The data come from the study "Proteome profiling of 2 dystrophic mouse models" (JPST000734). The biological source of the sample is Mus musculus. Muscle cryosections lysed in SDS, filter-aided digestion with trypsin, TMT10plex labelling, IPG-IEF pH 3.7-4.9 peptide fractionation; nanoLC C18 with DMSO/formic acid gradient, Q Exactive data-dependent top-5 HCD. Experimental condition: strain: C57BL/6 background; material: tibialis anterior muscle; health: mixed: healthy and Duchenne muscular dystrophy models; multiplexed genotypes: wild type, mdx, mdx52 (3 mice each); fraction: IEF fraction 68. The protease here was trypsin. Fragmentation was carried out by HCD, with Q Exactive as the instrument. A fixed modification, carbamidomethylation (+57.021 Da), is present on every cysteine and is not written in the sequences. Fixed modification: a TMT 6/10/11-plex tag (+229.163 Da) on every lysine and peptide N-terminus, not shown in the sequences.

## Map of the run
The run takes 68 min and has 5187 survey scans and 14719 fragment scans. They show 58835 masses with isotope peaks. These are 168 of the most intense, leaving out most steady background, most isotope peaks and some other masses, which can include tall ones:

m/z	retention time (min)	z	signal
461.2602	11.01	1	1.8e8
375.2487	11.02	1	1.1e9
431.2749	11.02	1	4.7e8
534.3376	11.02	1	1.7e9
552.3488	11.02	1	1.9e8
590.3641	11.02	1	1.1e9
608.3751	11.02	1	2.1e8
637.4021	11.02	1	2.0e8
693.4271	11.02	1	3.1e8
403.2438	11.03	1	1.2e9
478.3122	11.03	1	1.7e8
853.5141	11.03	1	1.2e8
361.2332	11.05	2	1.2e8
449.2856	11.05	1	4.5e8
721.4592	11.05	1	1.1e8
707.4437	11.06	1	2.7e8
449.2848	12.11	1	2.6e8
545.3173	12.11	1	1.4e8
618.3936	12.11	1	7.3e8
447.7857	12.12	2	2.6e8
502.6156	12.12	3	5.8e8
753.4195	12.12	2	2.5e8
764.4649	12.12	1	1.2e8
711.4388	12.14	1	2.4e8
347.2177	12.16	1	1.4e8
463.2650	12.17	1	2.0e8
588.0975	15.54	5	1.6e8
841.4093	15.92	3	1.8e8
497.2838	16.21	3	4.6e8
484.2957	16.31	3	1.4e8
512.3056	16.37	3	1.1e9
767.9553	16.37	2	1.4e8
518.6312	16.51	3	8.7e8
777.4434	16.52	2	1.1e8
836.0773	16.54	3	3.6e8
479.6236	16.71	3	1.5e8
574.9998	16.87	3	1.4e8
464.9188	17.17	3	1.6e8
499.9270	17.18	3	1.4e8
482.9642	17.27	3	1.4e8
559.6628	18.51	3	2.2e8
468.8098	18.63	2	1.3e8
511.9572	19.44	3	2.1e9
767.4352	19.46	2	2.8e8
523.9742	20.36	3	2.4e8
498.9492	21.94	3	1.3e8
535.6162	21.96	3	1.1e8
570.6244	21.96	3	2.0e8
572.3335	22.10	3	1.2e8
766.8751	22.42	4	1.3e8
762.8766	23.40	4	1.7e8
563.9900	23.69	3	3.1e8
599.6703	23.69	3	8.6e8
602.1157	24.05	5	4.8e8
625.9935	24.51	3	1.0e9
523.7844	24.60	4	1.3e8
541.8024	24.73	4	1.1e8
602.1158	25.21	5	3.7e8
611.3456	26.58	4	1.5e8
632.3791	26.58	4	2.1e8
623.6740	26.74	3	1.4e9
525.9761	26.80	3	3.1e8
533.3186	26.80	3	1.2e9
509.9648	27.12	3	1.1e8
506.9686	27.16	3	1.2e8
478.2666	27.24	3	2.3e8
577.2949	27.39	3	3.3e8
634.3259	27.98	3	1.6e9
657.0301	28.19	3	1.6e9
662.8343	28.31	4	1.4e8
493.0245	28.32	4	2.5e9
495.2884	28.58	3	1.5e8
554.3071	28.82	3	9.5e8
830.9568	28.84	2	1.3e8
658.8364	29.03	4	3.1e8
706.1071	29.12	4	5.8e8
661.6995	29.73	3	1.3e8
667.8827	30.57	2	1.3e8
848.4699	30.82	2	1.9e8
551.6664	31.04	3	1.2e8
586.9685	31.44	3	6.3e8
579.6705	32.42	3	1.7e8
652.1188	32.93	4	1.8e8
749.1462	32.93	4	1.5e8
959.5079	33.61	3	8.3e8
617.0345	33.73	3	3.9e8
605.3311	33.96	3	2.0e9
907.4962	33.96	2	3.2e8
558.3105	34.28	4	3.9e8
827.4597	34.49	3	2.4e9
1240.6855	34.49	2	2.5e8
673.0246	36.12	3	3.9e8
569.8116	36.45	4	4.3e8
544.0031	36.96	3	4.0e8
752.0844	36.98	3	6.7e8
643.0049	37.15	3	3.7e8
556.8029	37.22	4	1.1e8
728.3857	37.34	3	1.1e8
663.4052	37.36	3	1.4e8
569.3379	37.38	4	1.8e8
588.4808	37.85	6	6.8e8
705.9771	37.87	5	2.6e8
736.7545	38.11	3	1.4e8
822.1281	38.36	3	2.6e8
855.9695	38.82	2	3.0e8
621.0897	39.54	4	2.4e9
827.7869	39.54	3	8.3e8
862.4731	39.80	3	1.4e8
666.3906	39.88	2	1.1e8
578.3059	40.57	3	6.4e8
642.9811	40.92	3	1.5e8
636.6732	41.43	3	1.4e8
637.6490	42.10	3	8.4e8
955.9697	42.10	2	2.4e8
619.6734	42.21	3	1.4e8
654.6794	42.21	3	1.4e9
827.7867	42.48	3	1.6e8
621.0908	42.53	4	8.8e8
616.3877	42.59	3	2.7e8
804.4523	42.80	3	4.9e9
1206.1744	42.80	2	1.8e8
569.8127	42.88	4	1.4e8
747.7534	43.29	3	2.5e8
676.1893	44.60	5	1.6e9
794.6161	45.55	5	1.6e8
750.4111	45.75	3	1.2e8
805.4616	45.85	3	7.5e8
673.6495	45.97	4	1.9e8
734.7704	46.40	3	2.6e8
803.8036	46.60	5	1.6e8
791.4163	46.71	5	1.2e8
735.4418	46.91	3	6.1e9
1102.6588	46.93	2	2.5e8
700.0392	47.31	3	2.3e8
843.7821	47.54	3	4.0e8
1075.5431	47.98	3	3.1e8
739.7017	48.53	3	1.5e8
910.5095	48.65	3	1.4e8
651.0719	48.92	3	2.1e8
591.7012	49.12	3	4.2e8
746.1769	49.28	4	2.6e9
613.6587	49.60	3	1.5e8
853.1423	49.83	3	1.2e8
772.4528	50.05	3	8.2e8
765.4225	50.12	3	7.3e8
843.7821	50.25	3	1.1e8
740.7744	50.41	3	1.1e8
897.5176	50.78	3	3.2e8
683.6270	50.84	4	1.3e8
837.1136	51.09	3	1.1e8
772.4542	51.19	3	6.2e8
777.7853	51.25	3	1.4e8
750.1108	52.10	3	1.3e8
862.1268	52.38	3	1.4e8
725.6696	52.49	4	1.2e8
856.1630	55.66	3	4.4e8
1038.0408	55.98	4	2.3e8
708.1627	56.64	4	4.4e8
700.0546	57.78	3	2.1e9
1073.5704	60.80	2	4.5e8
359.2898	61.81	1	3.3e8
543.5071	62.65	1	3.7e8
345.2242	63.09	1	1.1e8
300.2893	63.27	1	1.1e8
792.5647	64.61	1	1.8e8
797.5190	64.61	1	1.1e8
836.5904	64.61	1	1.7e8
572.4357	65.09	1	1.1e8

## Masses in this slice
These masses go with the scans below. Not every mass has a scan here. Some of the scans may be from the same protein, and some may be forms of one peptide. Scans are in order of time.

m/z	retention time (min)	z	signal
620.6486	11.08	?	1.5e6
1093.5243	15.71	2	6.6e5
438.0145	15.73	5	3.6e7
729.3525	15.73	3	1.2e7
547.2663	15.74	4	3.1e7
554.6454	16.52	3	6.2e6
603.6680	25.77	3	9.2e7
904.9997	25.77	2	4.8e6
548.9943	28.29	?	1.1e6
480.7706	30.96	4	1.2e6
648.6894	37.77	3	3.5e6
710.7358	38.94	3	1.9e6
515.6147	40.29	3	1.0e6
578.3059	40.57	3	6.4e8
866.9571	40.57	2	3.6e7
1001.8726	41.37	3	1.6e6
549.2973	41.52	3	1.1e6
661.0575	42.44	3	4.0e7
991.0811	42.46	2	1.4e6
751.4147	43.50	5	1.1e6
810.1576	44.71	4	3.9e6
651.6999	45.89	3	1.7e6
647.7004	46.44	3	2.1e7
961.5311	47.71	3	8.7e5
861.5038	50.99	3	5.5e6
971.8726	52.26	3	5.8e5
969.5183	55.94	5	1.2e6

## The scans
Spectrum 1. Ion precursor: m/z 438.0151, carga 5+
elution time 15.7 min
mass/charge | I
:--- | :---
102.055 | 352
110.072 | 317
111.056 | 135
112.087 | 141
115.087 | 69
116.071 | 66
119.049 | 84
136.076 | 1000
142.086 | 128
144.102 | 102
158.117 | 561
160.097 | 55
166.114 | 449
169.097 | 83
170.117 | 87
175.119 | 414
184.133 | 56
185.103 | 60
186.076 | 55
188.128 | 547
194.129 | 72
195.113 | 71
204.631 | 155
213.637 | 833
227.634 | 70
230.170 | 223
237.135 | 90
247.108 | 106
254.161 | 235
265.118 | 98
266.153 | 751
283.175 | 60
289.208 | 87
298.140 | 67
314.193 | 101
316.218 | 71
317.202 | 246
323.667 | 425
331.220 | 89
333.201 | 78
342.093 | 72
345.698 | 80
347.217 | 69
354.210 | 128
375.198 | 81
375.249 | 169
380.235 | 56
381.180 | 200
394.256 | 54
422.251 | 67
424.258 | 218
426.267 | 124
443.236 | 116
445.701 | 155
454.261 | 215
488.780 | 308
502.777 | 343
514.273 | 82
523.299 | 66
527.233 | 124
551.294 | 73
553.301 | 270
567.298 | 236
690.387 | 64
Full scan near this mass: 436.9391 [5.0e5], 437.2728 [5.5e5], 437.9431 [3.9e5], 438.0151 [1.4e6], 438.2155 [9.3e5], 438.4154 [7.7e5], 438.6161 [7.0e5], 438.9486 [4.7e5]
Interpreted peaks:
175.119	y1 +R
331.220	y2 +R
166.114	y2 2+
266.153	y4 2+ +AE
323.667	y5 2+ +D
381.180	y6 2+ +D
445.701	y7 2+ +E
527.233	y8 2+ +Y
317.202	b1 +S
454.261	b2 +H
227.634	b2 2+
354.210	b4 2+ +PR
502.777	b7 2+ +PAE
567.298	b8 2+ +E
314.193	y2-NH3
443.236	y3-NH3
514.273	y4-NH3
690.387	b4-NH3
345.698	b4-NH3 2+
289.208	a1
426.267	a2
169.097	internal-PA
254.161	internal-PR
298.140	internal-PAE
422.251	internal-PRPA
551.294	internal-PRPAE
102.055	imm(E)
110.072	imm(H)
112.087	imm(R-NH3)
136.076	imm(Y)
230.170	cleaved tag
Possible identities:
1. SHPRPAEEYEDDAERR [very high]
From: Titin (Ttn, A2ASS6)

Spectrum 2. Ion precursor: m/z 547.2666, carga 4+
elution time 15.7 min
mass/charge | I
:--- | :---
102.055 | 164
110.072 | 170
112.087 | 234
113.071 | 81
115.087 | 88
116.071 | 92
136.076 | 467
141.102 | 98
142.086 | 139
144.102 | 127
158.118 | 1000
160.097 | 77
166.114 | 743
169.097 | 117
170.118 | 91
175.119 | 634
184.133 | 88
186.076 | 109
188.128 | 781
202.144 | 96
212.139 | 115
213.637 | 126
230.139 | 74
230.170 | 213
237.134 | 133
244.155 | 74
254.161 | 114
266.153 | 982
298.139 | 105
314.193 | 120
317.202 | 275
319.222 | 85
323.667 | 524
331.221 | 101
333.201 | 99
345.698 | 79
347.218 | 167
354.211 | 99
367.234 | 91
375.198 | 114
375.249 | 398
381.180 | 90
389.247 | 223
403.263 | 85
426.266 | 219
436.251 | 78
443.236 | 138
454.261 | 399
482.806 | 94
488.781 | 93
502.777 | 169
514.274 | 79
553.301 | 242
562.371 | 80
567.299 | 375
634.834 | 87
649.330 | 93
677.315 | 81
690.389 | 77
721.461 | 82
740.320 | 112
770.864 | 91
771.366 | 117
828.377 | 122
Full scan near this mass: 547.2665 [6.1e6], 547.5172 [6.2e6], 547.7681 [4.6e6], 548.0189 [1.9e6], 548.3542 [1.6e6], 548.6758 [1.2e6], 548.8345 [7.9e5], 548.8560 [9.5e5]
The same neutral mass as scan 1, at another charge and at about the same time. Recurring here: that scan's b7 2+, b8 2+, y1, y2, y2 2+, y4 2+, y5 2+ and y6 2+.
Interpreted peaks:
175.119	y1 +R
331.221	y2 +R
166.114	y2 2+
266.153	y4 2+ +AE
323.667	y5 2+ +D
381.180	y6 2+ +D
740.320	y12 2+
317.202	b1 +S
454.261	b2 +H
354.211	b4 2+ +PR
502.777	b7 2+ +PAE
567.299	b8 2+ +E
770.864	b11 2+ +YED
828.377	b12 2+ +D
314.193	y2-NH3
443.236	y3-NH3
514.274	y4-NH3
436.251	b2-H2O
690.389	b4-NH3
345.698	b4-NH3 2+
426.266	a2
141.102	internal-PA-CO
169.097	internal-PA
254.161	internal-PR
298.139	internal-PAE
102.055	imm(E)
110.072	imm(H)
112.087	imm(R-NH3)
136.076	imm(Y)
230.170	cleaved tag
771.366	b11 2+ iso1
Possible identities:
1. SHPRPAEEYEDDAERR [very high]
From: Titin (Ttn, A2ASS6)

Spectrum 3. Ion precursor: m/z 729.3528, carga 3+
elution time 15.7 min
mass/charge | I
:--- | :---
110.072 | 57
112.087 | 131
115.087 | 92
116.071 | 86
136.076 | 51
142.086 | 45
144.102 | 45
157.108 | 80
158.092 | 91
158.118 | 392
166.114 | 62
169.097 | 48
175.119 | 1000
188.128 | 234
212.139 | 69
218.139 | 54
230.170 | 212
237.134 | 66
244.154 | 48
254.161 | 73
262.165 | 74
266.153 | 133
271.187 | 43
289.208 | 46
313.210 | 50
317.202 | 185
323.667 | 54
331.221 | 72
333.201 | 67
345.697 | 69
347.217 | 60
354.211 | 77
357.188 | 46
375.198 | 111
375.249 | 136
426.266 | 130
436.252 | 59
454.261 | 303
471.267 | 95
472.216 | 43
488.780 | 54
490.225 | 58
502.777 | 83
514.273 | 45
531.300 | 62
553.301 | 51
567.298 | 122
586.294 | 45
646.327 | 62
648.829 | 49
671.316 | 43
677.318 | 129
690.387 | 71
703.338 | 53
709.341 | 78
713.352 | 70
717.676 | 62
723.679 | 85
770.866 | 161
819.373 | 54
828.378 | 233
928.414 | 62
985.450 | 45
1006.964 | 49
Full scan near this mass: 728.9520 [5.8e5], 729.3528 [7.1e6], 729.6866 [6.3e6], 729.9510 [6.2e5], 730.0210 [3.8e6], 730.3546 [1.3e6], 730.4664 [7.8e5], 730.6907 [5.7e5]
The same neutral mass as scan 2, in a different charge state and at about the same time. Recurring here: that scan's b8 2+, b11 2+, b12 2+, y1, y2, y2 2+, y4 2+ and y5 2+.
Interpreted peaks:
175.119	y1 +R
331.221	y2 +R
166.114	y2 2+
531.300	y4 +AE
266.153	y4 2+
646.327	y5 +D
323.667	y5 2+
317.202	b1 +S
454.261	b2 +H
354.211	b4 2+ +PR
502.777	b7 2+ +PAE
567.298	b8 2+ +E
648.829	b9 2+ +Y
713.352	b10 2+ +E
770.866	b11 2+ +D
828.378	b12 2+ +D
928.414	b14 2+ +AE
157.108	y1-H2O
158.092	y1-NH3
313.210	y2-H2O
514.273	y4-NH3
436.252	b2-H2O
690.387	b4-NH3
345.697	b4-NH3 2+
819.373	b12-H2O 2+
289.208	a1
426.266	a2
723.679	prec-NH3 3+
169.097	internal-PA
254.161	internal-PR
357.188	internal-AER
472.216	internal-DAER
110.072	imm(H)
112.087	imm(R-NH3)
136.076	imm(Y)
230.170	cleaved tag
Possible identities:
1. SHPRPAEEYEDDAERR [very high]
From: Titin (Ttn, A2ASS6)

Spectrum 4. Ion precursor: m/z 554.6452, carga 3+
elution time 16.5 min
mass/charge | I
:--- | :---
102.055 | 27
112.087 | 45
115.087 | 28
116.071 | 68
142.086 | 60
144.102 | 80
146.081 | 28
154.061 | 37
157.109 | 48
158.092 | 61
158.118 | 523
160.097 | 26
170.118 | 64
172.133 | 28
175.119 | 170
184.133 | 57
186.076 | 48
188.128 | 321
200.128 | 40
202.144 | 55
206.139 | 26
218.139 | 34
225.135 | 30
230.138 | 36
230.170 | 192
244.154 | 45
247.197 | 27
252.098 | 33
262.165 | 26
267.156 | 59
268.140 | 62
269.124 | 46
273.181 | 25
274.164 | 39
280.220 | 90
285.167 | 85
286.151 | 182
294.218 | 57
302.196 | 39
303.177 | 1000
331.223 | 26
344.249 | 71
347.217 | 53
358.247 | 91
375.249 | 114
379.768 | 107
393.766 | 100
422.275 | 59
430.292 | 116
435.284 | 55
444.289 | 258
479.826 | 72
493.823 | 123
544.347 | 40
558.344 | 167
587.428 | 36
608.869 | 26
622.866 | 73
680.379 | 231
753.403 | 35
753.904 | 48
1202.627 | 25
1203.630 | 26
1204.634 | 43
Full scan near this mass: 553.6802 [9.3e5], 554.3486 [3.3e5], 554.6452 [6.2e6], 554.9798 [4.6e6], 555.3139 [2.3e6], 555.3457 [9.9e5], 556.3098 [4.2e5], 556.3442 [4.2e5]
Interpreted peaks:
175.119	y1 +R
303.177	y2 +Q
587.428	b1 +K
294.218	b1 2+
358.247	b2 2+ +Q
393.766	b3 2+ +A
444.289	b4 2+ +T
493.823	b5 2+ +V
558.344	b6 2+ +E
622.866	b7 2+ +E
680.379	b8 2+ +D
157.109	y1-H2O
158.092	y1-NH3
285.167	y2-H2O
286.151	y2-NH3
435.284	b4-H2O 2+
102.055	imm(E)
112.087	imm(R-NH3)
230.170	cleaved tag
Possible identities:
1. KQATVEEDQR [very high]
From: Titin (Ttn, A2ASS6)

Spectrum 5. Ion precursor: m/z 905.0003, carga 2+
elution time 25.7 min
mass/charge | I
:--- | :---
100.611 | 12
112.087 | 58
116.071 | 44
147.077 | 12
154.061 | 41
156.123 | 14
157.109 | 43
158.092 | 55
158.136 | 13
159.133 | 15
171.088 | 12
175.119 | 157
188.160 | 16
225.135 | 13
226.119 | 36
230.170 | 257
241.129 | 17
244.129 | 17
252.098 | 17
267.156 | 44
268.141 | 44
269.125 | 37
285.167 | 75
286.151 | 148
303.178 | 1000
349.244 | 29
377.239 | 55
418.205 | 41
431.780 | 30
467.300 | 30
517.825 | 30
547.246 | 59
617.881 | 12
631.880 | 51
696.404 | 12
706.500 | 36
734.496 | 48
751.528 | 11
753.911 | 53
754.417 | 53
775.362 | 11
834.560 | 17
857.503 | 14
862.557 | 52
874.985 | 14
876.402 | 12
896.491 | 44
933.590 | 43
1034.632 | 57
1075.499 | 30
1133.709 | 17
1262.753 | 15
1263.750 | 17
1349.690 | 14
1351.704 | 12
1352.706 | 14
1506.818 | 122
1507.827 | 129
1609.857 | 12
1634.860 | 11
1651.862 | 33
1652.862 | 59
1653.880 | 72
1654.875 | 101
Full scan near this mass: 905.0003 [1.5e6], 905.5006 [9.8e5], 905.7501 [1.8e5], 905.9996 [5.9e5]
Against scan 4, this peptide measures about 147.07 Da heavier. Shared peaks include scan 4's y1 and y2. Shifted by that mass, divided by the ion's charge: scan 4's b1 to 734.496 (b2 here), b4 2+ to 517.825 (b5 2+ here), b6 2+ to 631.880 (b7 2+ here), b7 2+ to 696.404 (b8 2+ here), b8 2+ to 753.911 (b9 2+ here).
Interpreted peaks:
175.119	y1 +R
303.178	y2 +Q
418.205	y3 +D
547.246	y4 +E
775.362	y6 +VE
876.402	y7 +T
1075.499	y9 +QA
377.239	b1 +F
734.496	b2 +K
862.557	b3 +Q
933.590	b4 +A
1034.632	b5 +T
517.825	b5 2+
1133.709	b6 +V
1262.753	b7 +E
631.880	b7 2+
696.404	b8 2+ +E
1506.818	b9 +D
753.911	b9 2+
157.109	y1-H2O
158.092	y1-NH3
285.167	y2-H2O
286.151	y2-NH3
349.244	a1
706.500	a2
834.560	a3
896.491	prec-NH3 2+
112.087	imm(R-NH3)
230.170	cleaved tag
754.417	b9 2+ iso1
1263.750	b7 iso1
1507.827	b9 iso1
Possible identities:
1. FKQATVEEDQR [very high]
From: Titin (Ttn, A2ASS6)

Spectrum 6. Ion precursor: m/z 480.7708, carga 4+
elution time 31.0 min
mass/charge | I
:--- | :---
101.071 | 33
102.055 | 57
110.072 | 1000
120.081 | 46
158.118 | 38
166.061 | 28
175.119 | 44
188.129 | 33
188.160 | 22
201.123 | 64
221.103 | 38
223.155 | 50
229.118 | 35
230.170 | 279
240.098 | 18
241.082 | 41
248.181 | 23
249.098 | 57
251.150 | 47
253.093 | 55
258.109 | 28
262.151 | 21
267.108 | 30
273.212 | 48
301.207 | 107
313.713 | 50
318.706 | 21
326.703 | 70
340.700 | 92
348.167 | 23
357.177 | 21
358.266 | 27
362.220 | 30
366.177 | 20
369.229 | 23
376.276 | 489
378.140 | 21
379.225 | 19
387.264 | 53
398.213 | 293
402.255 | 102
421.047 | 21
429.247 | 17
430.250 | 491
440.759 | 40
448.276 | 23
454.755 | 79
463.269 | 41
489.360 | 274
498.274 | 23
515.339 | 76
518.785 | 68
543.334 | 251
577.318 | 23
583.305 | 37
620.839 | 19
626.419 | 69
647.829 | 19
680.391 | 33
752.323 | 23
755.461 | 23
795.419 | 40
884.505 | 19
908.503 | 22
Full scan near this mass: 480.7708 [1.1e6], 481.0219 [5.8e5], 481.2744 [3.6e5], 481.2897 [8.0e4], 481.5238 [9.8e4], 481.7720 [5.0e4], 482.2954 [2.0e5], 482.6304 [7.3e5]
Interpreted peaks:
376.276	y1 +K
489.360	y2 +I
626.419	y3 +H
313.713	y3 2+
755.461	y4 +E
884.505	y5 +E
620.839	y8 2+ +DLQ
301.207	b1 +A
430.250	b2 +E
543.334	b3 +I
680.391	b4 +H
340.700	b4 2+
795.419	b5 +D
398.213	b5 2+
908.503	b6 +L
454.755	b6 2+
518.785	b7 2+ +Q
583.305	b8 2+ +E
647.829	b9 2+ +E
358.266	y1-H2O
369.229	y4-H2O 2+
498.274	y6-NH3 2+
273.212	a1
402.255	a2
515.339	a3
201.123	internal-DL-CO
223.155	internal-IH-CO
229.118	internal-DL
240.098	internal-QE-H2O
249.098	internal-EH-H2O
251.150	internal-IH
253.093	internal-HD
258.109	internal-QE
267.108	internal-EH
357.177	internal-DLQ
366.177	internal-IHD
101.071	imm(Q)
102.055	imm(E)
110.072	imm(H)
230.170	cleaved tag
Possible identities:
1. AEIHDLQEEHIK [very high]
From: Kinesin-like protein KIF3B (Kif3b, Q61771)

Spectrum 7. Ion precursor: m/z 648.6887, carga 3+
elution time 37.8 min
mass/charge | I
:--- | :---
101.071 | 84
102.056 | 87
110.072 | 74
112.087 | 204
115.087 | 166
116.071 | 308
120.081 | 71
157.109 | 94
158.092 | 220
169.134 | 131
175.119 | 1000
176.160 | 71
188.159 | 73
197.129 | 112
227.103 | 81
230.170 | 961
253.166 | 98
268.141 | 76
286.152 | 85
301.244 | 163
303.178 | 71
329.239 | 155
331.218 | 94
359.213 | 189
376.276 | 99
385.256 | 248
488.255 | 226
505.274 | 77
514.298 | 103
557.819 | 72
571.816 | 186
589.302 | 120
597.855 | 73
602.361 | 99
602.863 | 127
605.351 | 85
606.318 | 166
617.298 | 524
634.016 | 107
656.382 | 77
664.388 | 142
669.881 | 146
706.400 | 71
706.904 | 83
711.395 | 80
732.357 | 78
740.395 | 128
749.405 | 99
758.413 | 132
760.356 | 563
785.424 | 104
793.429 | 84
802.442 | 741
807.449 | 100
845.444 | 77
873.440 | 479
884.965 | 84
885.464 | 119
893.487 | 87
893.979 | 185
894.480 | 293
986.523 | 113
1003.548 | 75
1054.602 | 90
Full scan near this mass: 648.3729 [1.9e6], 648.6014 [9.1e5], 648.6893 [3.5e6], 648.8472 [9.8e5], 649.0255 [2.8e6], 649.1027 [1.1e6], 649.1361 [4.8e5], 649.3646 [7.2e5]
Interpreted peaks:
175.119	y1 +R
303.178	y2 +Q
505.274	y4 +TT
606.318	y5 +T
802.442	y7 +PV
664.388	y11 2+
793.429	y13 2+ +EE
359.213	b1 +E
488.255	b2 +E
617.298	b3 +E
760.356	b4 +E[Methyl]
873.440	b5 +L
986.523	b6 +L
571.816	b7 2+ +R
669.881	b9 2+ +PV
157.109	y1-H2O
158.092	y1-NH3
286.152	y2-NH3
1054.602	y9-NH3
711.395	b10-H2O 2+
331.218	a1
589.302	a3
732.357	a4
845.444	a5
169.134	internal-PV-CO
197.129	internal-PV
101.071	imm(Q)
102.056	imm(E)
112.087	imm(R-NH3)
230.170	cleaved tag
Possible identities:
1. EEEE[Methyl]LLRPVTTTQR [high]
From: Titin (Ttn, A2ASS6)

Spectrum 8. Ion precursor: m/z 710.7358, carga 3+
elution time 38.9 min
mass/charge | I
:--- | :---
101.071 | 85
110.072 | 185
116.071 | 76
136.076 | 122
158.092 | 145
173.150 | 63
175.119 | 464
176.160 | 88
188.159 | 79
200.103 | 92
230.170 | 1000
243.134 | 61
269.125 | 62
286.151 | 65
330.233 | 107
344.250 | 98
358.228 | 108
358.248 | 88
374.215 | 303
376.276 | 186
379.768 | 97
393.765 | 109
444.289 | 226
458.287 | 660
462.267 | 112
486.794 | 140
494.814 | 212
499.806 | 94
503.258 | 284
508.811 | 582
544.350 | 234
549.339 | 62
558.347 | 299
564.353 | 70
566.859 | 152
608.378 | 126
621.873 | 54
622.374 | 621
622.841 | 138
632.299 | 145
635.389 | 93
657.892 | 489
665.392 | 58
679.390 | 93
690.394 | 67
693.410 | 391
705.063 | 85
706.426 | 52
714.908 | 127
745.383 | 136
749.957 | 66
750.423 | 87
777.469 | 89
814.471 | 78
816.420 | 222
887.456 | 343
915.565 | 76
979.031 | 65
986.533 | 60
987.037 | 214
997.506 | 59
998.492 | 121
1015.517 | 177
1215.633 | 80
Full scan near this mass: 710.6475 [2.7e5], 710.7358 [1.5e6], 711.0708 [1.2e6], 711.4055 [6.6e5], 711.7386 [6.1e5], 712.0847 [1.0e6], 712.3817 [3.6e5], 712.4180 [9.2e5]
Interpreted peaks:
175.119	y1 +R
374.215	y3 +AQ
503.258	y4 +E
632.299	y5 +E
745.383	y6 +L
816.420	y7 +A
887.456	y8 +A
1015.517	y9 +Q
1215.633	y11 +TV
358.228	b1 +Q
358.248	b2 2+ +K
393.765	b3 2+ +A
915.565	b4 +E
458.287	b4 2+
508.811	b5 2+ +T
558.347	b6 2+ +V
622.374	b7 2+ +Q
657.892	b8 2+ +A
693.410	b9 2+ +A
749.957	b10 2+ +L
814.471	b11 2+ +E
158.092	y1-NH3
286.151	y2-NH3
997.506	y9-H2O
998.492	y9-NH3
499.806	b5-H2O 2+
549.339	b6-H2O 2+
330.233	a1
705.063	prec-NH3 3+
200.103	internal-QA
243.134	internal-LE
101.071	imm(Q)
230.170	cleaved tag
Possible identities:
1. QKAETVQAALEEAQR [very high]
From: Laminin subunit beta-2 (Lamb2, Q61292)

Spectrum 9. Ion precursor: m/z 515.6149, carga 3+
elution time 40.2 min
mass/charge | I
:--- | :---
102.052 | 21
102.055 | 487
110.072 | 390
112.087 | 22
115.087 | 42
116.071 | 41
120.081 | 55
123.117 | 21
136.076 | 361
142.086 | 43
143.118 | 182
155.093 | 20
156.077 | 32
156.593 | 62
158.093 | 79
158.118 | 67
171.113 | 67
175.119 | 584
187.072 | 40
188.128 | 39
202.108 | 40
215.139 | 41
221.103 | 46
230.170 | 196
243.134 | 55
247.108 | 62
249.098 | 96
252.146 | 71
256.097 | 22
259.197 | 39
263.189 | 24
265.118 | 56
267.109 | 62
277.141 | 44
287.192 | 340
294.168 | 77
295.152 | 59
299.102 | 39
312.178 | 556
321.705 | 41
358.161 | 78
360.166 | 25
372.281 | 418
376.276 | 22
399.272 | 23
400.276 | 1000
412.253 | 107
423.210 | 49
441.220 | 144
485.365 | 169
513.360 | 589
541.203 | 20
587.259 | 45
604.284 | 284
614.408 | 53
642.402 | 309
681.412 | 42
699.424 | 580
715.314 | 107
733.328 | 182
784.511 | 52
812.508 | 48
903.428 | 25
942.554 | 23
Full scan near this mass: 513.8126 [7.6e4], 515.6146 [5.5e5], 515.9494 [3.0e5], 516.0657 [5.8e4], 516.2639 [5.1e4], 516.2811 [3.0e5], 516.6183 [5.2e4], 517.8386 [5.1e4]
Interpreted peaks:
175.119	y1 +R
312.178	y2 +H
156.593	y2 2+
441.220	y3 +E
604.284	y4 +Y
733.328	y5 +E
903.428	y7 +GL
287.192	b1 +G
400.276	b2 +L
513.360	b3 +I
642.402	b4 +E
699.424	b5 +G
812.508	b6 +L
158.093	y1-NH3
294.168	y2-H2O
295.152	y2-NH3
423.210	y3-H2O
587.259	y4-NH3
715.314	y5-H2O
358.161	y5-H2O 2+
681.412	b5-H2O
259.197	a1
372.281	a2
485.365	a3
614.408	a4
784.511	a6
143.118	internal-GL-CO
171.113	internal-GL
187.072	internal-EG
215.139	internal-IE-CO
243.134	internal-IE
249.098	internal-EH-H2O
267.109	internal-EH
102.055	imm(E)
110.072	imm(H)
112.087	imm(R-NH3)
136.076	imm(Y)
230.170	cleaved tag
Possible identities:
1. GLIEGLEYEHR [very high]
From: Titin (Ttn, A2ASS6)

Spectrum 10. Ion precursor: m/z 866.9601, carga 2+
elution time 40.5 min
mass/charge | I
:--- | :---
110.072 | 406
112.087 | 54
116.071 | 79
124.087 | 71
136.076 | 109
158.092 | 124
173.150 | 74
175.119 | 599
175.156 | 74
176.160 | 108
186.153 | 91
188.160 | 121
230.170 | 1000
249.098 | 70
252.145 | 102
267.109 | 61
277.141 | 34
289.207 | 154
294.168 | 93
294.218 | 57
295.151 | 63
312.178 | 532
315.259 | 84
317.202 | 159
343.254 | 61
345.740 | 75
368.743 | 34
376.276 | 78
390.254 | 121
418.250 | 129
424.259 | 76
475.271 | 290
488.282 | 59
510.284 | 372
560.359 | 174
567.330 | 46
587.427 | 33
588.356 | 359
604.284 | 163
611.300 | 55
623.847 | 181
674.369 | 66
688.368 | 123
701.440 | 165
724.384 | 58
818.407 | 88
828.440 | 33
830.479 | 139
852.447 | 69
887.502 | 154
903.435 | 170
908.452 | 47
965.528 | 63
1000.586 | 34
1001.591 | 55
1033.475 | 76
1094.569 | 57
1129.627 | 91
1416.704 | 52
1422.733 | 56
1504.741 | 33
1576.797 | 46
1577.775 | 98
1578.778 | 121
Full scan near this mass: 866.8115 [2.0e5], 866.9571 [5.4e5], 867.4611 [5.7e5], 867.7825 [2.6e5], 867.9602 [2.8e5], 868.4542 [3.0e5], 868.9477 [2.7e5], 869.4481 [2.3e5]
Against scan 9, this peptide measures about 188.08 Da heavier. Recurring here: that scan's y1, y2, y4 and y7. Moved by the same mass: that scan's b1 to 475.271 (b3 here), b2 to 588.356 (b4 here), b3 to 701.440 (b5 here), b4 to 830.479 (b6 here), b5 to 887.502 (b7 here).
Interpreted peaks:
175.119	y1 +R
312.178	y2 +H
604.284	y4 +YE
903.435	y7 +GLE
1416.704	y12
317.202	b1 +S
418.250	b2 +T
475.271	b3 +G
588.356	b4 +L
701.440	b5 +I
830.479	b6 +E
887.502	b7 +G
1000.586	b8 +L
1129.627	b9 +E
158.092	y1-NH3
294.168	y2-H2O
295.151	y2-NH3
289.207	a1
390.254	a2
560.359	a4
249.098	internal-EH-H2O
267.109	internal-EH
110.072	imm(H)
112.087	imm(R-NH3)
136.076	imm(Y)
230.170	cleaved tag
Possible identities:
1. STGLIEGLEYEHR [very high]
From: Titin (Ttn, A2ASS6)

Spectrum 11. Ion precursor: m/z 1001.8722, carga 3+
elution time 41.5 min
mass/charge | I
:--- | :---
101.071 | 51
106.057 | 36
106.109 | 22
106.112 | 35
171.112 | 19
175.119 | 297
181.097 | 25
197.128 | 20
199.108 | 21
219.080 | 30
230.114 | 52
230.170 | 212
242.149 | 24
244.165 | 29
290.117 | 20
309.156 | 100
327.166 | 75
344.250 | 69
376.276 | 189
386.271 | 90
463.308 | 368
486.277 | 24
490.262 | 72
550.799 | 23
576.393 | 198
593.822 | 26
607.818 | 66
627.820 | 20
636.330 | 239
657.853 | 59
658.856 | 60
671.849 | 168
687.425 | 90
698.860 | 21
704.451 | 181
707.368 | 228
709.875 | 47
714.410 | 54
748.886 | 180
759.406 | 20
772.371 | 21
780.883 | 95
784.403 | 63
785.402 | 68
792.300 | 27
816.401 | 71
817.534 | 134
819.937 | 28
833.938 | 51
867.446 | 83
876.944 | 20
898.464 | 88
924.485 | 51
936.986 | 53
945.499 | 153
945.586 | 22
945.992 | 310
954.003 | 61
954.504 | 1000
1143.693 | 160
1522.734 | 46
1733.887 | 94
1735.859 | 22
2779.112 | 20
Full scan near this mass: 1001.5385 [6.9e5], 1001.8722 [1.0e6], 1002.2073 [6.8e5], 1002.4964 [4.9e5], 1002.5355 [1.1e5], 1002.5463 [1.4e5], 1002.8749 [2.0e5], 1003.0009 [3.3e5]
Interpreted peaks:
376.276	y1 +K
463.308	y2 +S
576.393	y3 +L
704.451	y4 +Q
817.534	y5 +I
945.586	y6 +Q
1143.693	y8 +PT
386.271	b1 +R
714.410	b4 +QAE
486.277	b7 2+ +GLS
550.799	b8 2+ +E
607.818	b9 2+ +N
636.330	b10 2+ +G
671.849	b11 2+ +A
707.368	b12 2+ +A
780.883	b13 2+ +M[Oxidation]
816.401	b14 2+ +A
687.425	y4-NH3
627.820	b10-NH3 2+
698.860	b12-NH3 2+
772.371	b13-NH3 2+
171.112	internal-GL
181.097	internal-PT-H2O
199.108	internal-PT
219.080	internal-AM[Oxidation]
230.114	internal-TQ
242.149	internal-QI
290.117	internal-AAM[Oxidation]
309.156	internal-PTQ-H2O
327.166	internal-PTQ
101.071	imm(Q)
230.170	cleaved tag
Possible identities:
1. RQAEGLSENGAAM[Oxidation]AVEPTQIQLSK with an M+1 precursor [very high]
From: Dystrophin (Dmd, P11531)

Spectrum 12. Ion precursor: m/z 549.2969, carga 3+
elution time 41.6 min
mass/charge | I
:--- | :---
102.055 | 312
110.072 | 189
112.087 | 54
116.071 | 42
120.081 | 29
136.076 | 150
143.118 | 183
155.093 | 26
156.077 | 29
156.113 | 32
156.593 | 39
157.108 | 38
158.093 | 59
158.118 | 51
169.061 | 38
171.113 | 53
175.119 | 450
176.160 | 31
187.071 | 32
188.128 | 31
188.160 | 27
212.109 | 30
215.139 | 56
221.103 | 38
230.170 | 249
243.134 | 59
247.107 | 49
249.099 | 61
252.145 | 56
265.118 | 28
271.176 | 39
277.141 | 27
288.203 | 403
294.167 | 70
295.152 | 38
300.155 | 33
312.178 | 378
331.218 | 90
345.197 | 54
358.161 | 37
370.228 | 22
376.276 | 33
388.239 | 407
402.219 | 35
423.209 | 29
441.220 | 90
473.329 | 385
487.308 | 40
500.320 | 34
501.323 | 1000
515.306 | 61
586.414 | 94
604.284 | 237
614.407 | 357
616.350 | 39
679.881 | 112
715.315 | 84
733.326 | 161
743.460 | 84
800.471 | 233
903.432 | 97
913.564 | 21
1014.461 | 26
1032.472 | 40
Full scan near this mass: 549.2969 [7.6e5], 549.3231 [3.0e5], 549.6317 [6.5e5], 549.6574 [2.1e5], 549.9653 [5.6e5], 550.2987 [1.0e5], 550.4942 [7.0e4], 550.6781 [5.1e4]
Against scan 10, the neutral mass is about 87.04 Da lighter. Recurring here: scan 10's y1, y2, y4 and y7. Moved by the same mass: scan 10's b2 to 331.218 (b1 here), b3 to 388.239 (b2 here), b4 to 501.323 (b3 here), b5 to 614.407 (b4 here), b7 to 800.471 (b6 here).
Interpreted peaks:
175.119	y1 +R
312.178	y2 +H
156.593	y2 2+
441.220	y3 +E
604.284	y4 +Y
733.326	y5 +E
903.432	y7 +GL
1032.472	y8 +E
331.218	b1 +T
388.239	b2 +G
501.323	b3 +L
614.407	b4 +I
800.471	b6 +EG
913.564	b7 +L
157.108	y1-H2O
158.093	y1-NH3
294.167	y2-H2O
295.152	y2-NH3
423.209	y3-H2O
212.109	y3-H2O 2+
715.315	y5-H2O
358.161	y5-H2O 2+
1014.461	y8-H2O
370.228	b2-H2O
473.329	a3
586.414	a4
143.118	internal-GL-CO
169.061	internal-EG-H2O
171.113	internal-GL
187.071	internal-EG
215.139	internal-IE-CO
243.134	internal-IE
300.155	internal-IEG
102.055	imm(E)
110.072	imm(H)
112.087	imm(R-NH3)
136.076	imm(Y)
230.170	cleaved tag
Possible identities:
1. TGLIEGLEYEHR [very high]
From: Titin (Ttn, A2ASS6)

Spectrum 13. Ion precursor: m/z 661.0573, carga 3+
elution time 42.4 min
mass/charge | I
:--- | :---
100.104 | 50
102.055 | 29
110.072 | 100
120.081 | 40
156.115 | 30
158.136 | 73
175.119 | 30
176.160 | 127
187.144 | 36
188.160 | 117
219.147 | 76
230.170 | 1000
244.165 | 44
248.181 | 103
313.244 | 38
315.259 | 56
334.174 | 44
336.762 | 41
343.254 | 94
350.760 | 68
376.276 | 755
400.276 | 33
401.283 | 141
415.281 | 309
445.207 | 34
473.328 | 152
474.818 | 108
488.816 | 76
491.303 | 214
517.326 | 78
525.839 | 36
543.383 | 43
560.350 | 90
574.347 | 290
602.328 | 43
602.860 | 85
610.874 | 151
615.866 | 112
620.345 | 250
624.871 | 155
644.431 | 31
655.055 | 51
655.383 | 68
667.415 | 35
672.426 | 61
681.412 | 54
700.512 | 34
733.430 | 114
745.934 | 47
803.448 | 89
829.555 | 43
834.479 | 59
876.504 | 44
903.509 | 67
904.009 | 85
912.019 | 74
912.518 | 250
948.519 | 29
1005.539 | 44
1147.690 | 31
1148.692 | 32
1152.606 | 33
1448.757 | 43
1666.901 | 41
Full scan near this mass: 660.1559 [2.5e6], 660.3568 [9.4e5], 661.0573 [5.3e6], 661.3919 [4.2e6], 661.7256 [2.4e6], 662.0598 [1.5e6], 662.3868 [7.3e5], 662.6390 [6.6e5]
Interpreted peaks:
376.276	y1 +K
491.303	y2 +D
620.345	y3 +E
733.430	y4 +L
834.479	y5 +T
948.519	y6 +N
1005.539	y7 +G
1152.606	y8 +F
343.254	b1 +L
700.512	b2 +K
350.760	b2 2+
829.555	b3 +E
415.281	b3 2+
488.816	b4 2+ +F
517.326	b5 2+ +G
1147.690	b6 +N
574.347	b6 2+
624.871	b7 2+ +T
681.412	b8 2+ +L
745.934	b9 2+ +E
803.448	b10 2+ +D
602.328	y3-H2O
615.866	b7-H2O 2+
315.259	a1
655.055	prec-H2O 3+
655.383	prec-NH3 3+
102.055	imm(E)
120.081	imm(F)
230.170	cleaved tag
1148.692	b6 iso1
Possible identities:
1. LKEFGNTLEDK [very high]
From: Apolipoprotein C-I (Apoc1, P34928)

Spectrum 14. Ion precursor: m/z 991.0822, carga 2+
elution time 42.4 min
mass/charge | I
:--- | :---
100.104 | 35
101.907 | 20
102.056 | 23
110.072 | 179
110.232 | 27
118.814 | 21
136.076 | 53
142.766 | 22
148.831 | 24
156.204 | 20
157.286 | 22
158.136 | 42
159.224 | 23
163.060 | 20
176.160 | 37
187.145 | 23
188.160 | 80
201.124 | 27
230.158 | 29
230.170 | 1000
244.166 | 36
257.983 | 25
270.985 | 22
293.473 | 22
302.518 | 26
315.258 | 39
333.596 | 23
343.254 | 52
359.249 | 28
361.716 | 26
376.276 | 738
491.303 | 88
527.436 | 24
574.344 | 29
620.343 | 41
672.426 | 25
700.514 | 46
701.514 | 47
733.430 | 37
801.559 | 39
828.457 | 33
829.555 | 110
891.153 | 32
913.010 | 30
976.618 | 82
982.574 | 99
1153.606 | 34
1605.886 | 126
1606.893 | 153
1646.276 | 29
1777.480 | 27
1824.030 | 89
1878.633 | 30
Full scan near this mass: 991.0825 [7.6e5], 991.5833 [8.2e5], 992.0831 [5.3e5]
Same neutral mass as scan 13, at another charge and at about the same time. Recurring here: that scan's b1, b2, b3, b6 2+, y1, y2, y3 and y4.
Interpreted peaks:
376.276	y1 +K
491.303	y2 +D
620.343	y3 +E
733.430	y4 +L
343.254	b1 +L
700.514	b2 +K
829.555	b3 +E
976.618	b4 +F
574.344	b6 2+ +GN
1605.886	b10
359.249	y1-NH3
315.258	a1
801.559	a3
982.574	prec-NH3 2+
102.056	imm(E)
230.170	cleaved tag
1606.893	b10 iso1
Possible identities:
1. LKEFGNTLEDK [very high]
From: Apolipoprotein C-I (Apoc1, P34928)

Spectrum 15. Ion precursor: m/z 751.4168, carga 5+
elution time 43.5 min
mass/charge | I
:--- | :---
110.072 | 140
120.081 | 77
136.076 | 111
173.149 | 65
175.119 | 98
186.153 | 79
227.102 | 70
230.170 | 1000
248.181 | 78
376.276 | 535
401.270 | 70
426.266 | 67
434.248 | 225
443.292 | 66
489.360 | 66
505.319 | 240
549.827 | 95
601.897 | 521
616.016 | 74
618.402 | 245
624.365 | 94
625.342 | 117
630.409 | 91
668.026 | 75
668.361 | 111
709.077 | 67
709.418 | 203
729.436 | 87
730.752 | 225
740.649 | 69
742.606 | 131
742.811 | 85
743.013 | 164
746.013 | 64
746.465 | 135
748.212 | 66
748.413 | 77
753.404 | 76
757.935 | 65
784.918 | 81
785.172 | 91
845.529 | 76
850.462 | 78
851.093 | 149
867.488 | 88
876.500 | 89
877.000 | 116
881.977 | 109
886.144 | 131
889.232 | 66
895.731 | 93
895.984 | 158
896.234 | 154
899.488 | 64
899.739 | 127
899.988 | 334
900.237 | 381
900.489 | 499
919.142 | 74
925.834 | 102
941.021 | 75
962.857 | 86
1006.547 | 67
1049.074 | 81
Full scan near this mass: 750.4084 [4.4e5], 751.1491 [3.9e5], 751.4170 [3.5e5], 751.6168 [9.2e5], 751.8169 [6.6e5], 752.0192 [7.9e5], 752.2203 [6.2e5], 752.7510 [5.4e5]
Interpreted peaks:
376.276	y1 +K
505.319	y2 +E
618.402	y3 +I
746.465	y4 +Q
845.529	y5 +V
601.897	y6 2+ +K
876.500	y11 2+
941.021	y12 2+ +E
962.857	y18 3+
443.292	b2 +GR
867.488	b6
434.248	b6 2+
668.026	b13 3+
851.093	b18 3+
729.436	y4-NH3
426.266	b2-NH3
624.365	b4-NH3
850.462	b6-NH3
120.081	imm(F)
230.170	cleaved tag
668.361	b13 3+ iso1
877.000	y11 2+ iso1
Possible identities:
1. GRPTPEITW[Dioxidation]SKEEGEFTDKVQIEK [very low]
From: Titin (Ttn, A2ASS6), if the peptide is right

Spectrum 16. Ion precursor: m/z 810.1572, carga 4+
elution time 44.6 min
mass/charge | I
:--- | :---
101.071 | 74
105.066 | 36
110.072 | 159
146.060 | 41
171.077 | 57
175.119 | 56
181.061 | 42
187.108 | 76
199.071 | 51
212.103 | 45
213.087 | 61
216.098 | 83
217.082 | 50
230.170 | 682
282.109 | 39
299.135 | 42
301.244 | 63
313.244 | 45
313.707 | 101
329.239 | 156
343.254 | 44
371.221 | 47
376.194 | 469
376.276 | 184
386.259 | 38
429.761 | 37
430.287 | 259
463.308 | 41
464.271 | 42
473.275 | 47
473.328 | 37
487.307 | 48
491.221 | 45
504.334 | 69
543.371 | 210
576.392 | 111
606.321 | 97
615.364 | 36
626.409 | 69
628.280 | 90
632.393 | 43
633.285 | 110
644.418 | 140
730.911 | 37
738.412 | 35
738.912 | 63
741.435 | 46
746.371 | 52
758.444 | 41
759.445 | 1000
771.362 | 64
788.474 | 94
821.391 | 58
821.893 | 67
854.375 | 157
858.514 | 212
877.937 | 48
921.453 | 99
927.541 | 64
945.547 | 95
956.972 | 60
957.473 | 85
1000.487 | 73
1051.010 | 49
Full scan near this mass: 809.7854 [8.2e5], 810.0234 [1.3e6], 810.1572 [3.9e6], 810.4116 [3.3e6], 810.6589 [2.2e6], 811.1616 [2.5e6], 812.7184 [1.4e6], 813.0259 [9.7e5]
Interpreted peaks:
175.119	y1 +R
376.194	y4 +GGS
491.221	y5 +D
628.280	y6 +H
854.375	y8 +PE
606.321	y9 2+ +K
329.239	b1 +V
430.287	b2 +T
543.371	b3 +L
644.418	b4 +T
759.445	b5 +D
858.514	b6 +V
945.547	b7 +S
771.362	y11-NH3 2+
626.409	b4-H2O
741.435	b5-H2O
927.541	b7-H2O
301.244	a1
187.108	internal-VS
199.071	internal-TD-H2O
216.098	internal-SQ
217.082	internal-TD
487.307	internal-EK
101.071	imm(Q)
110.072	imm(H)
230.170	cleaved tag
Possible identities:
1. VTLTDVSQTSASLM[Oxidation]W[Dioxidation]EKPEHDGGSR [moderate]
From: Titin (Ttn, A2ASS6), if the peptide is right

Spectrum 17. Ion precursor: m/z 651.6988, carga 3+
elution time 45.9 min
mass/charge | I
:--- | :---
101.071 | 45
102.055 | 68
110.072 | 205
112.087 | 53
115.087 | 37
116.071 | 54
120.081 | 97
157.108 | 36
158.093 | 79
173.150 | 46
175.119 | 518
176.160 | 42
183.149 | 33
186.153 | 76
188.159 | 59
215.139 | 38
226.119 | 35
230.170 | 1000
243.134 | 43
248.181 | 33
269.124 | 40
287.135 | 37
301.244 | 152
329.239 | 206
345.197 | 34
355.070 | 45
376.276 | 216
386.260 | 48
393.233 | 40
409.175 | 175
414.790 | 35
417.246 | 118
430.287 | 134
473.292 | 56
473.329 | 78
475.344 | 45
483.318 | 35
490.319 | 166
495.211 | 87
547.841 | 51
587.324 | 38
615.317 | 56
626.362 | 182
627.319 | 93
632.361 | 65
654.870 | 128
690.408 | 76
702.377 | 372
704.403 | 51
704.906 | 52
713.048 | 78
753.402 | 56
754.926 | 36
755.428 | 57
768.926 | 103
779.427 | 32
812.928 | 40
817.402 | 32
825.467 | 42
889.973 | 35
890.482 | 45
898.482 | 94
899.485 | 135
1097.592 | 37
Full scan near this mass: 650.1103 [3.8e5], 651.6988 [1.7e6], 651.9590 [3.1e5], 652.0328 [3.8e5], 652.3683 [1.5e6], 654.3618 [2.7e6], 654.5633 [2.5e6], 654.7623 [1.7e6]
Interpreted peaks:
175.119	y1 +R
417.246	y3 +IE
702.377	y6 +GVE
817.402	y7 +D
812.928	y11 2+
329.239	b1 +V
430.287	b2 +T
632.361	b3 +W[Oxidation]
779.427	b4 +F
626.362	b6 2+ +KD
654.870	b7 2+ +G
704.403	b8 2+ +V
768.926	b9 2+ +E
825.467	b10 2+ +I
157.108	y1-H2O
158.093	y1-NH3
287.135	y2-NH3
753.402	y10-H2O 2+
301.244	a1
102.055	imm(E)
112.087	imm(R-NH3)
120.081	imm(F)
230.170	cleaved tag
704.906	b8 2+ iso1
Possible identities:
1. VTW[Oxidation]FKDGVEIER [high]
From: Titin (Ttn, A2ASS6)

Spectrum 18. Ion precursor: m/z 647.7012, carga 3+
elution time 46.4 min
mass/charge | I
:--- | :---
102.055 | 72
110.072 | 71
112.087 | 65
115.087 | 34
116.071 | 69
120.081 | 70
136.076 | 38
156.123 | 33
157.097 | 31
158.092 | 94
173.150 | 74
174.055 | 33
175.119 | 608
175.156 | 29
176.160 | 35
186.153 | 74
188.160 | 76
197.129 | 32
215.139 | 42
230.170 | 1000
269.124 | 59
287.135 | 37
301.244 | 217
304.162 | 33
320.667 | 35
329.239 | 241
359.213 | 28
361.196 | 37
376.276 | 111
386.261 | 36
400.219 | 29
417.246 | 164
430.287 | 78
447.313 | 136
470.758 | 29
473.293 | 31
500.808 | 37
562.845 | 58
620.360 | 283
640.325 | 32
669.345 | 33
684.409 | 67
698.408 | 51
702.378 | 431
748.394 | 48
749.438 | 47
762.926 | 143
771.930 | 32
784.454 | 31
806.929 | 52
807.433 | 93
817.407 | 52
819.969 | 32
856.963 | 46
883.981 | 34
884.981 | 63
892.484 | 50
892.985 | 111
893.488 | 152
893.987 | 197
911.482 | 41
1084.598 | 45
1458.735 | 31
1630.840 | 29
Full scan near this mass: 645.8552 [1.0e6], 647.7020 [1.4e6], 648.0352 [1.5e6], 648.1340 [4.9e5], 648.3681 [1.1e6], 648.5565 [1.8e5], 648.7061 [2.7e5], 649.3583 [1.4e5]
Against scan 17, the neutral mass is about 11.99 Da lighter. The peaks in common include scan 17's b1, b2, y1, y3, y6 and y7. Moved by the same mass, divided by the ion's charge: that scan's b3 to 620.360, b8 2+ to 698.408, b9 2+ to 762.926, y11 2+ to 806.929.
Interpreted peaks:
175.119	y1 +R
304.162	y2 +E
417.246	y3 +I
702.378	y6 +GVE
817.407	y7 +D
806.929	y11 2+
329.239	b1 +V
430.287	b2 +T
620.360	b3 +W[Trp->Kynurenin]
562.845	b5 2+ +FK
698.408	b8 2+ +DGV
762.926	b9 2+ +E
158.092	y1-NH3
287.135	y2-NH3
400.219	y3-NH3
301.244	a1
157.097	internal-GV
473.293	internal-KD
102.055	imm(E)
112.087	imm(R-NH3)
120.081	imm(F)
230.170	cleaved tag
807.433	y11 2+ iso1
Possible identities:
1. VTW[Trp->Kynurenin]FKDGVEIER [high]
From: Titin (Ttn, A2ASS6)

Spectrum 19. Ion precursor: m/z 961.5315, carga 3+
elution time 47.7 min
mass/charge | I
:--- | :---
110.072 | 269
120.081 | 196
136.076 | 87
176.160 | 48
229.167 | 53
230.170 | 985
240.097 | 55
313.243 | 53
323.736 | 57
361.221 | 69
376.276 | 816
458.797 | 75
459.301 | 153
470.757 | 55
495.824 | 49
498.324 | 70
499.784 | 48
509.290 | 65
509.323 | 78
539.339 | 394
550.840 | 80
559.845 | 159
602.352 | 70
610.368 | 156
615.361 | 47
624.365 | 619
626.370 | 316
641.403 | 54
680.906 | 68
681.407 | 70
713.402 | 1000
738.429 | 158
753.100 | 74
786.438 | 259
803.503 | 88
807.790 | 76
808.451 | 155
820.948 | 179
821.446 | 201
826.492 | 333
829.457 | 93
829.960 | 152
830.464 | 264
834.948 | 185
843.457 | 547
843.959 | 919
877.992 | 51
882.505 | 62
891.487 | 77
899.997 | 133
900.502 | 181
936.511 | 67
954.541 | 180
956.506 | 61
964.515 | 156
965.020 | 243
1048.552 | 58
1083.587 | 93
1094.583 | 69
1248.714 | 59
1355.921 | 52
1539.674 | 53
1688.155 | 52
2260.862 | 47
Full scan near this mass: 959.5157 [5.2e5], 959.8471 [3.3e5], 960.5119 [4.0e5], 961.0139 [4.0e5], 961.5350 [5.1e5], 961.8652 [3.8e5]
Interpreted peaks:
376.276	y1 +K
539.339	y2 +Y
626.370	y3 +S
713.402	y4 +S
826.492	y5 +I
954.541	y6 +Q
1083.587	y7 +E
803.503	b3 +SKE
458.797	b4 2+ +L
509.323	b5 2+ +T
559.845	b6 2+ +T
624.365	b7 2+ +E
680.906	b8 2+ +I
738.429	b9 2+ +D
843.959	b11 2+ +N[Ammonia-loss]N
900.502	b12 2+ +I
965.020	b13 2+ +E
550.840	b6-H2O 2+
615.361	b7-H2O 2+
834.948	b11-H2O 2+
891.487	b12-H2O 2+
956.506	b13-NH3 2+
136.076	imm(Y)
230.170	cleaved tag
681.407	b8 2+ iso1
Possible identities:
1. SKELTTEIDN[Ammonia-loss]NIEQISSYK [very low]
2. SKELTTEIDNN[Ammonia-loss]IEQISSYK [very low]
The fragments leave the site open.
From: Keratin, type I cytoskeletal 10 (KRT10, P13645, Homo sapiens) (or a close relative), a common contaminant, if the peptide is right

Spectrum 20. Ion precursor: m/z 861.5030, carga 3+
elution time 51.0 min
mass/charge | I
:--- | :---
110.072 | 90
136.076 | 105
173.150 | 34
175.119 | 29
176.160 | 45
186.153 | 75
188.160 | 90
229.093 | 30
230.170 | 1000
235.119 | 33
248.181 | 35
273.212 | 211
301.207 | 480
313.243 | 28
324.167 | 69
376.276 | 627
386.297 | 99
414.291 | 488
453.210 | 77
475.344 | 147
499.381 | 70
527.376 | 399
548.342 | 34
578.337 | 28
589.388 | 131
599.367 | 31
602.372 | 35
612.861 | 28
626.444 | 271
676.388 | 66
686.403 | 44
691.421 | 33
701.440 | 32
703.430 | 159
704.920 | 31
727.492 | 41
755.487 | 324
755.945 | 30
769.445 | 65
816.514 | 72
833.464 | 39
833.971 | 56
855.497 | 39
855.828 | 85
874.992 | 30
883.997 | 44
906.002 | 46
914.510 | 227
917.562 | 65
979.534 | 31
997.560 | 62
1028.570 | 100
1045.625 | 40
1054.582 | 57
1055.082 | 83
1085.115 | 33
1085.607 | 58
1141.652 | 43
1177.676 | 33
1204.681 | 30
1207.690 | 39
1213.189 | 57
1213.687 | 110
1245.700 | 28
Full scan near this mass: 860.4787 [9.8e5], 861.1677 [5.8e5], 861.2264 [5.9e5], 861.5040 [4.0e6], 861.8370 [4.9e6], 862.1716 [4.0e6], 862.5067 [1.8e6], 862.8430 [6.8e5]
Interpreted peaks:
376.276	y1 +K
475.344	y2 +V
589.388	y3 +N
703.430	y4 +N
816.514	y5 +L
917.562	y6 +T
1045.625	y7 +Q
1245.700	y9 +AE
914.510	y14 2+
1028.570	y16 2+ +VE
1085.115	y17 2+ +I
1141.652	y18 2+ +L
301.207	b1 +A
414.291	b2 +L
527.376	b3 +I
626.444	b4 +V
755.487	b5 +E
548.342	b8 2+ +PSR
612.861	b9 2+ +E
704.920	b11 2+ +LA
769.445	b12 2+ +E
883.997	b14 2+ +QT
997.560	b16 2+ +LN
1054.582	b17 2+ +N
686.403	y4-NH3
906.002	y14-NH3 2+
1207.690	b9-NH3
874.992	b14-H2O 2+
273.212	a1
386.297	a2
499.381	a3
727.492	a5
855.497	prec-H2O 3+
855.828	prec-NH3 3+
229.093	internal-NN
230.170	cleaved tag
1055.082	b17 2+ iso1
Possible identities:
1. ALIVEPSRELAEQTLNNVK [very high]
From: ATP-dependent RNA helicase DDX1 (Ddx1, Q91VR5)

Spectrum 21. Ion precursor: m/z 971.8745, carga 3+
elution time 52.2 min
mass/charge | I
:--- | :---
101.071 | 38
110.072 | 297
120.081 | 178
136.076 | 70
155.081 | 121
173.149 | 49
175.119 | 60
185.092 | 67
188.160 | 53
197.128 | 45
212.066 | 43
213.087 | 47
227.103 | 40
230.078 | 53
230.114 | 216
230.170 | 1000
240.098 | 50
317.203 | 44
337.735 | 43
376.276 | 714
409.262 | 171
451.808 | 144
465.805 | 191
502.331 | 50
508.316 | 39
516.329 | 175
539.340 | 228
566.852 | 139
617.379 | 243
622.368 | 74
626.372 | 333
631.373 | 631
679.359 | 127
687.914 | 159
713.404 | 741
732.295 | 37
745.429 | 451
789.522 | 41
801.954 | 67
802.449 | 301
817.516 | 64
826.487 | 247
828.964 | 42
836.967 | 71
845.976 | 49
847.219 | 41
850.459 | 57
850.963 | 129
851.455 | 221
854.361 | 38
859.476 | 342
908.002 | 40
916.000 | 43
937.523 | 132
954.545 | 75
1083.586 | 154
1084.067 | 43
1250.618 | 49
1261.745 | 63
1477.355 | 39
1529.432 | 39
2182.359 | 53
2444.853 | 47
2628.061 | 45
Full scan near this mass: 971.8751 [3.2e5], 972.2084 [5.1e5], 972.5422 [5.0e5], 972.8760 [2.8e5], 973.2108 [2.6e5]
Interpreted peaks:
376.276	y1 +K
539.340	y2 +Y
626.372	y3 +S
713.404	y4 +S
826.487	y5 +I
954.545	y6 +Q
1083.586	y7 +E
317.203	b1 +S
337.735	b2 2+ +K
817.516	b3 +E[Methyl]
409.262	b3 2+
465.805	b4 2+ +L
516.329	b5 2+ +T
566.852	b6 2+ +T
1261.745	b7 +E
631.373	b7 2+
687.914	b8 2+ +I
745.429	b9 2+ +D
802.449	b10 2+ +N
859.476	b11 2+ +N
937.523	y6-NH3
622.368	b7-H2O 2+
850.459	b11-H2O 2+
850.963	b11-NH3 2+
789.522	a3
230.078	internal-DN
101.071	imm(Q)
136.076	imm(Y)
230.170	cleaved tag
Possible identities:
1. SKE[Methyl]LTTEIDNNIEQISSYK [high]
From: Keratin, type I cytoskeletal 10 (KRT10, P13645, Homo sapiens) (or a close relative), a common contaminant

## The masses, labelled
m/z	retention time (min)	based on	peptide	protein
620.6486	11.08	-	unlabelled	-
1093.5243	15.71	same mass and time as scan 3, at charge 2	SHPRPAEEYEDDAERR	Ttn
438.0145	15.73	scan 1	SHPRPAEEYEDDAERR	Ttn
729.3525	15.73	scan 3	SHPRPAEEYEDDAERR	Ttn
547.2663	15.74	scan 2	SHPRPAEEYEDDAERR	Ttn
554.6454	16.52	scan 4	KQATVEEDQR	Ttn
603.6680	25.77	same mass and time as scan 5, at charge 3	FKQATVEEDQR	Ttn
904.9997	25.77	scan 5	FKQATVEEDQR	Ttn
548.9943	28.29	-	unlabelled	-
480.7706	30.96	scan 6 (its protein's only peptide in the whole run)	AEIHDLQEEHIK	Kif3b (rests on one peptide)
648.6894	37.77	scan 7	EEEE[Methyl]LLRPVTTTQR	Ttn
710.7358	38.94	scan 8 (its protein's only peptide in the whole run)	QKAETVQAALEEAQR	Lamb2 (rests on one peptide)
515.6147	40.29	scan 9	GLIEGLEYEHR	Ttn
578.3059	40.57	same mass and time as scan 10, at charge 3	STGLIEGLEYEHR	Ttn
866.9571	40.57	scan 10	STGLIEGLEYEHR	Ttn
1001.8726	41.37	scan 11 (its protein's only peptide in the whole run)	RQAEGLSENGAAM[Oxidation]AVEPTQIQLSK with an M+1 precursor	Dmd (rests on one peptide)
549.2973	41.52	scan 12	TGLIEGLEYEHR	Ttn
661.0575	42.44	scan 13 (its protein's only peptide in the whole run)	LKEFGNTLEDK	Apoc1 (rests on one peptide)
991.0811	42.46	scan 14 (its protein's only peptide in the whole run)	LKEFGNTLEDK	Apoc1 (rests on one peptide)
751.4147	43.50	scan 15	GRPTPEITW[Dioxidation]SKEEGEFTDKVQIEK (only a guess)	Ttn, if the peptide is right
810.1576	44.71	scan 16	VTLTDVSQTSASLM[Oxidation]W[Dioxidation]EKPEHDGGSR (uncertain)	Ttn, if the peptide is right
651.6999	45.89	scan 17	VTW[Oxidation]FKDGVEIER	Ttn
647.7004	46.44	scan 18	VTW[Trp->Kynurenin]FKDGVEIER	Ttn
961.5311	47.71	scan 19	SKELTTEIDN[Ammonia-loss]NIEQISSYK (only a guess)	KRT10 of Homo sapiens (or a close relative), a contaminant, if the peptide is right
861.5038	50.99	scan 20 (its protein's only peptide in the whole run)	ALIVEPSRELAEQTLNNVK	Ddx1 (rests on one peptide)
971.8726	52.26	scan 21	SKE[Methyl]LTTEIDNNIEQISSYK	KRT10 of Homo sapiens (or a close relative), a contaminant
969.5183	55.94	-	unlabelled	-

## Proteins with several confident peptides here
- Scans 1, 2, 3, 4, 5, 7, 9, 10, 12, 17 and 18: 8 peptides of Titin (Ttn, A2ASS6). These scans cover residues 29779-29790, 31782-31794, 33768-33778, 33990-34003 and 34081-34096 of its 35213 residues. Scans 15 and 16 may belong here too.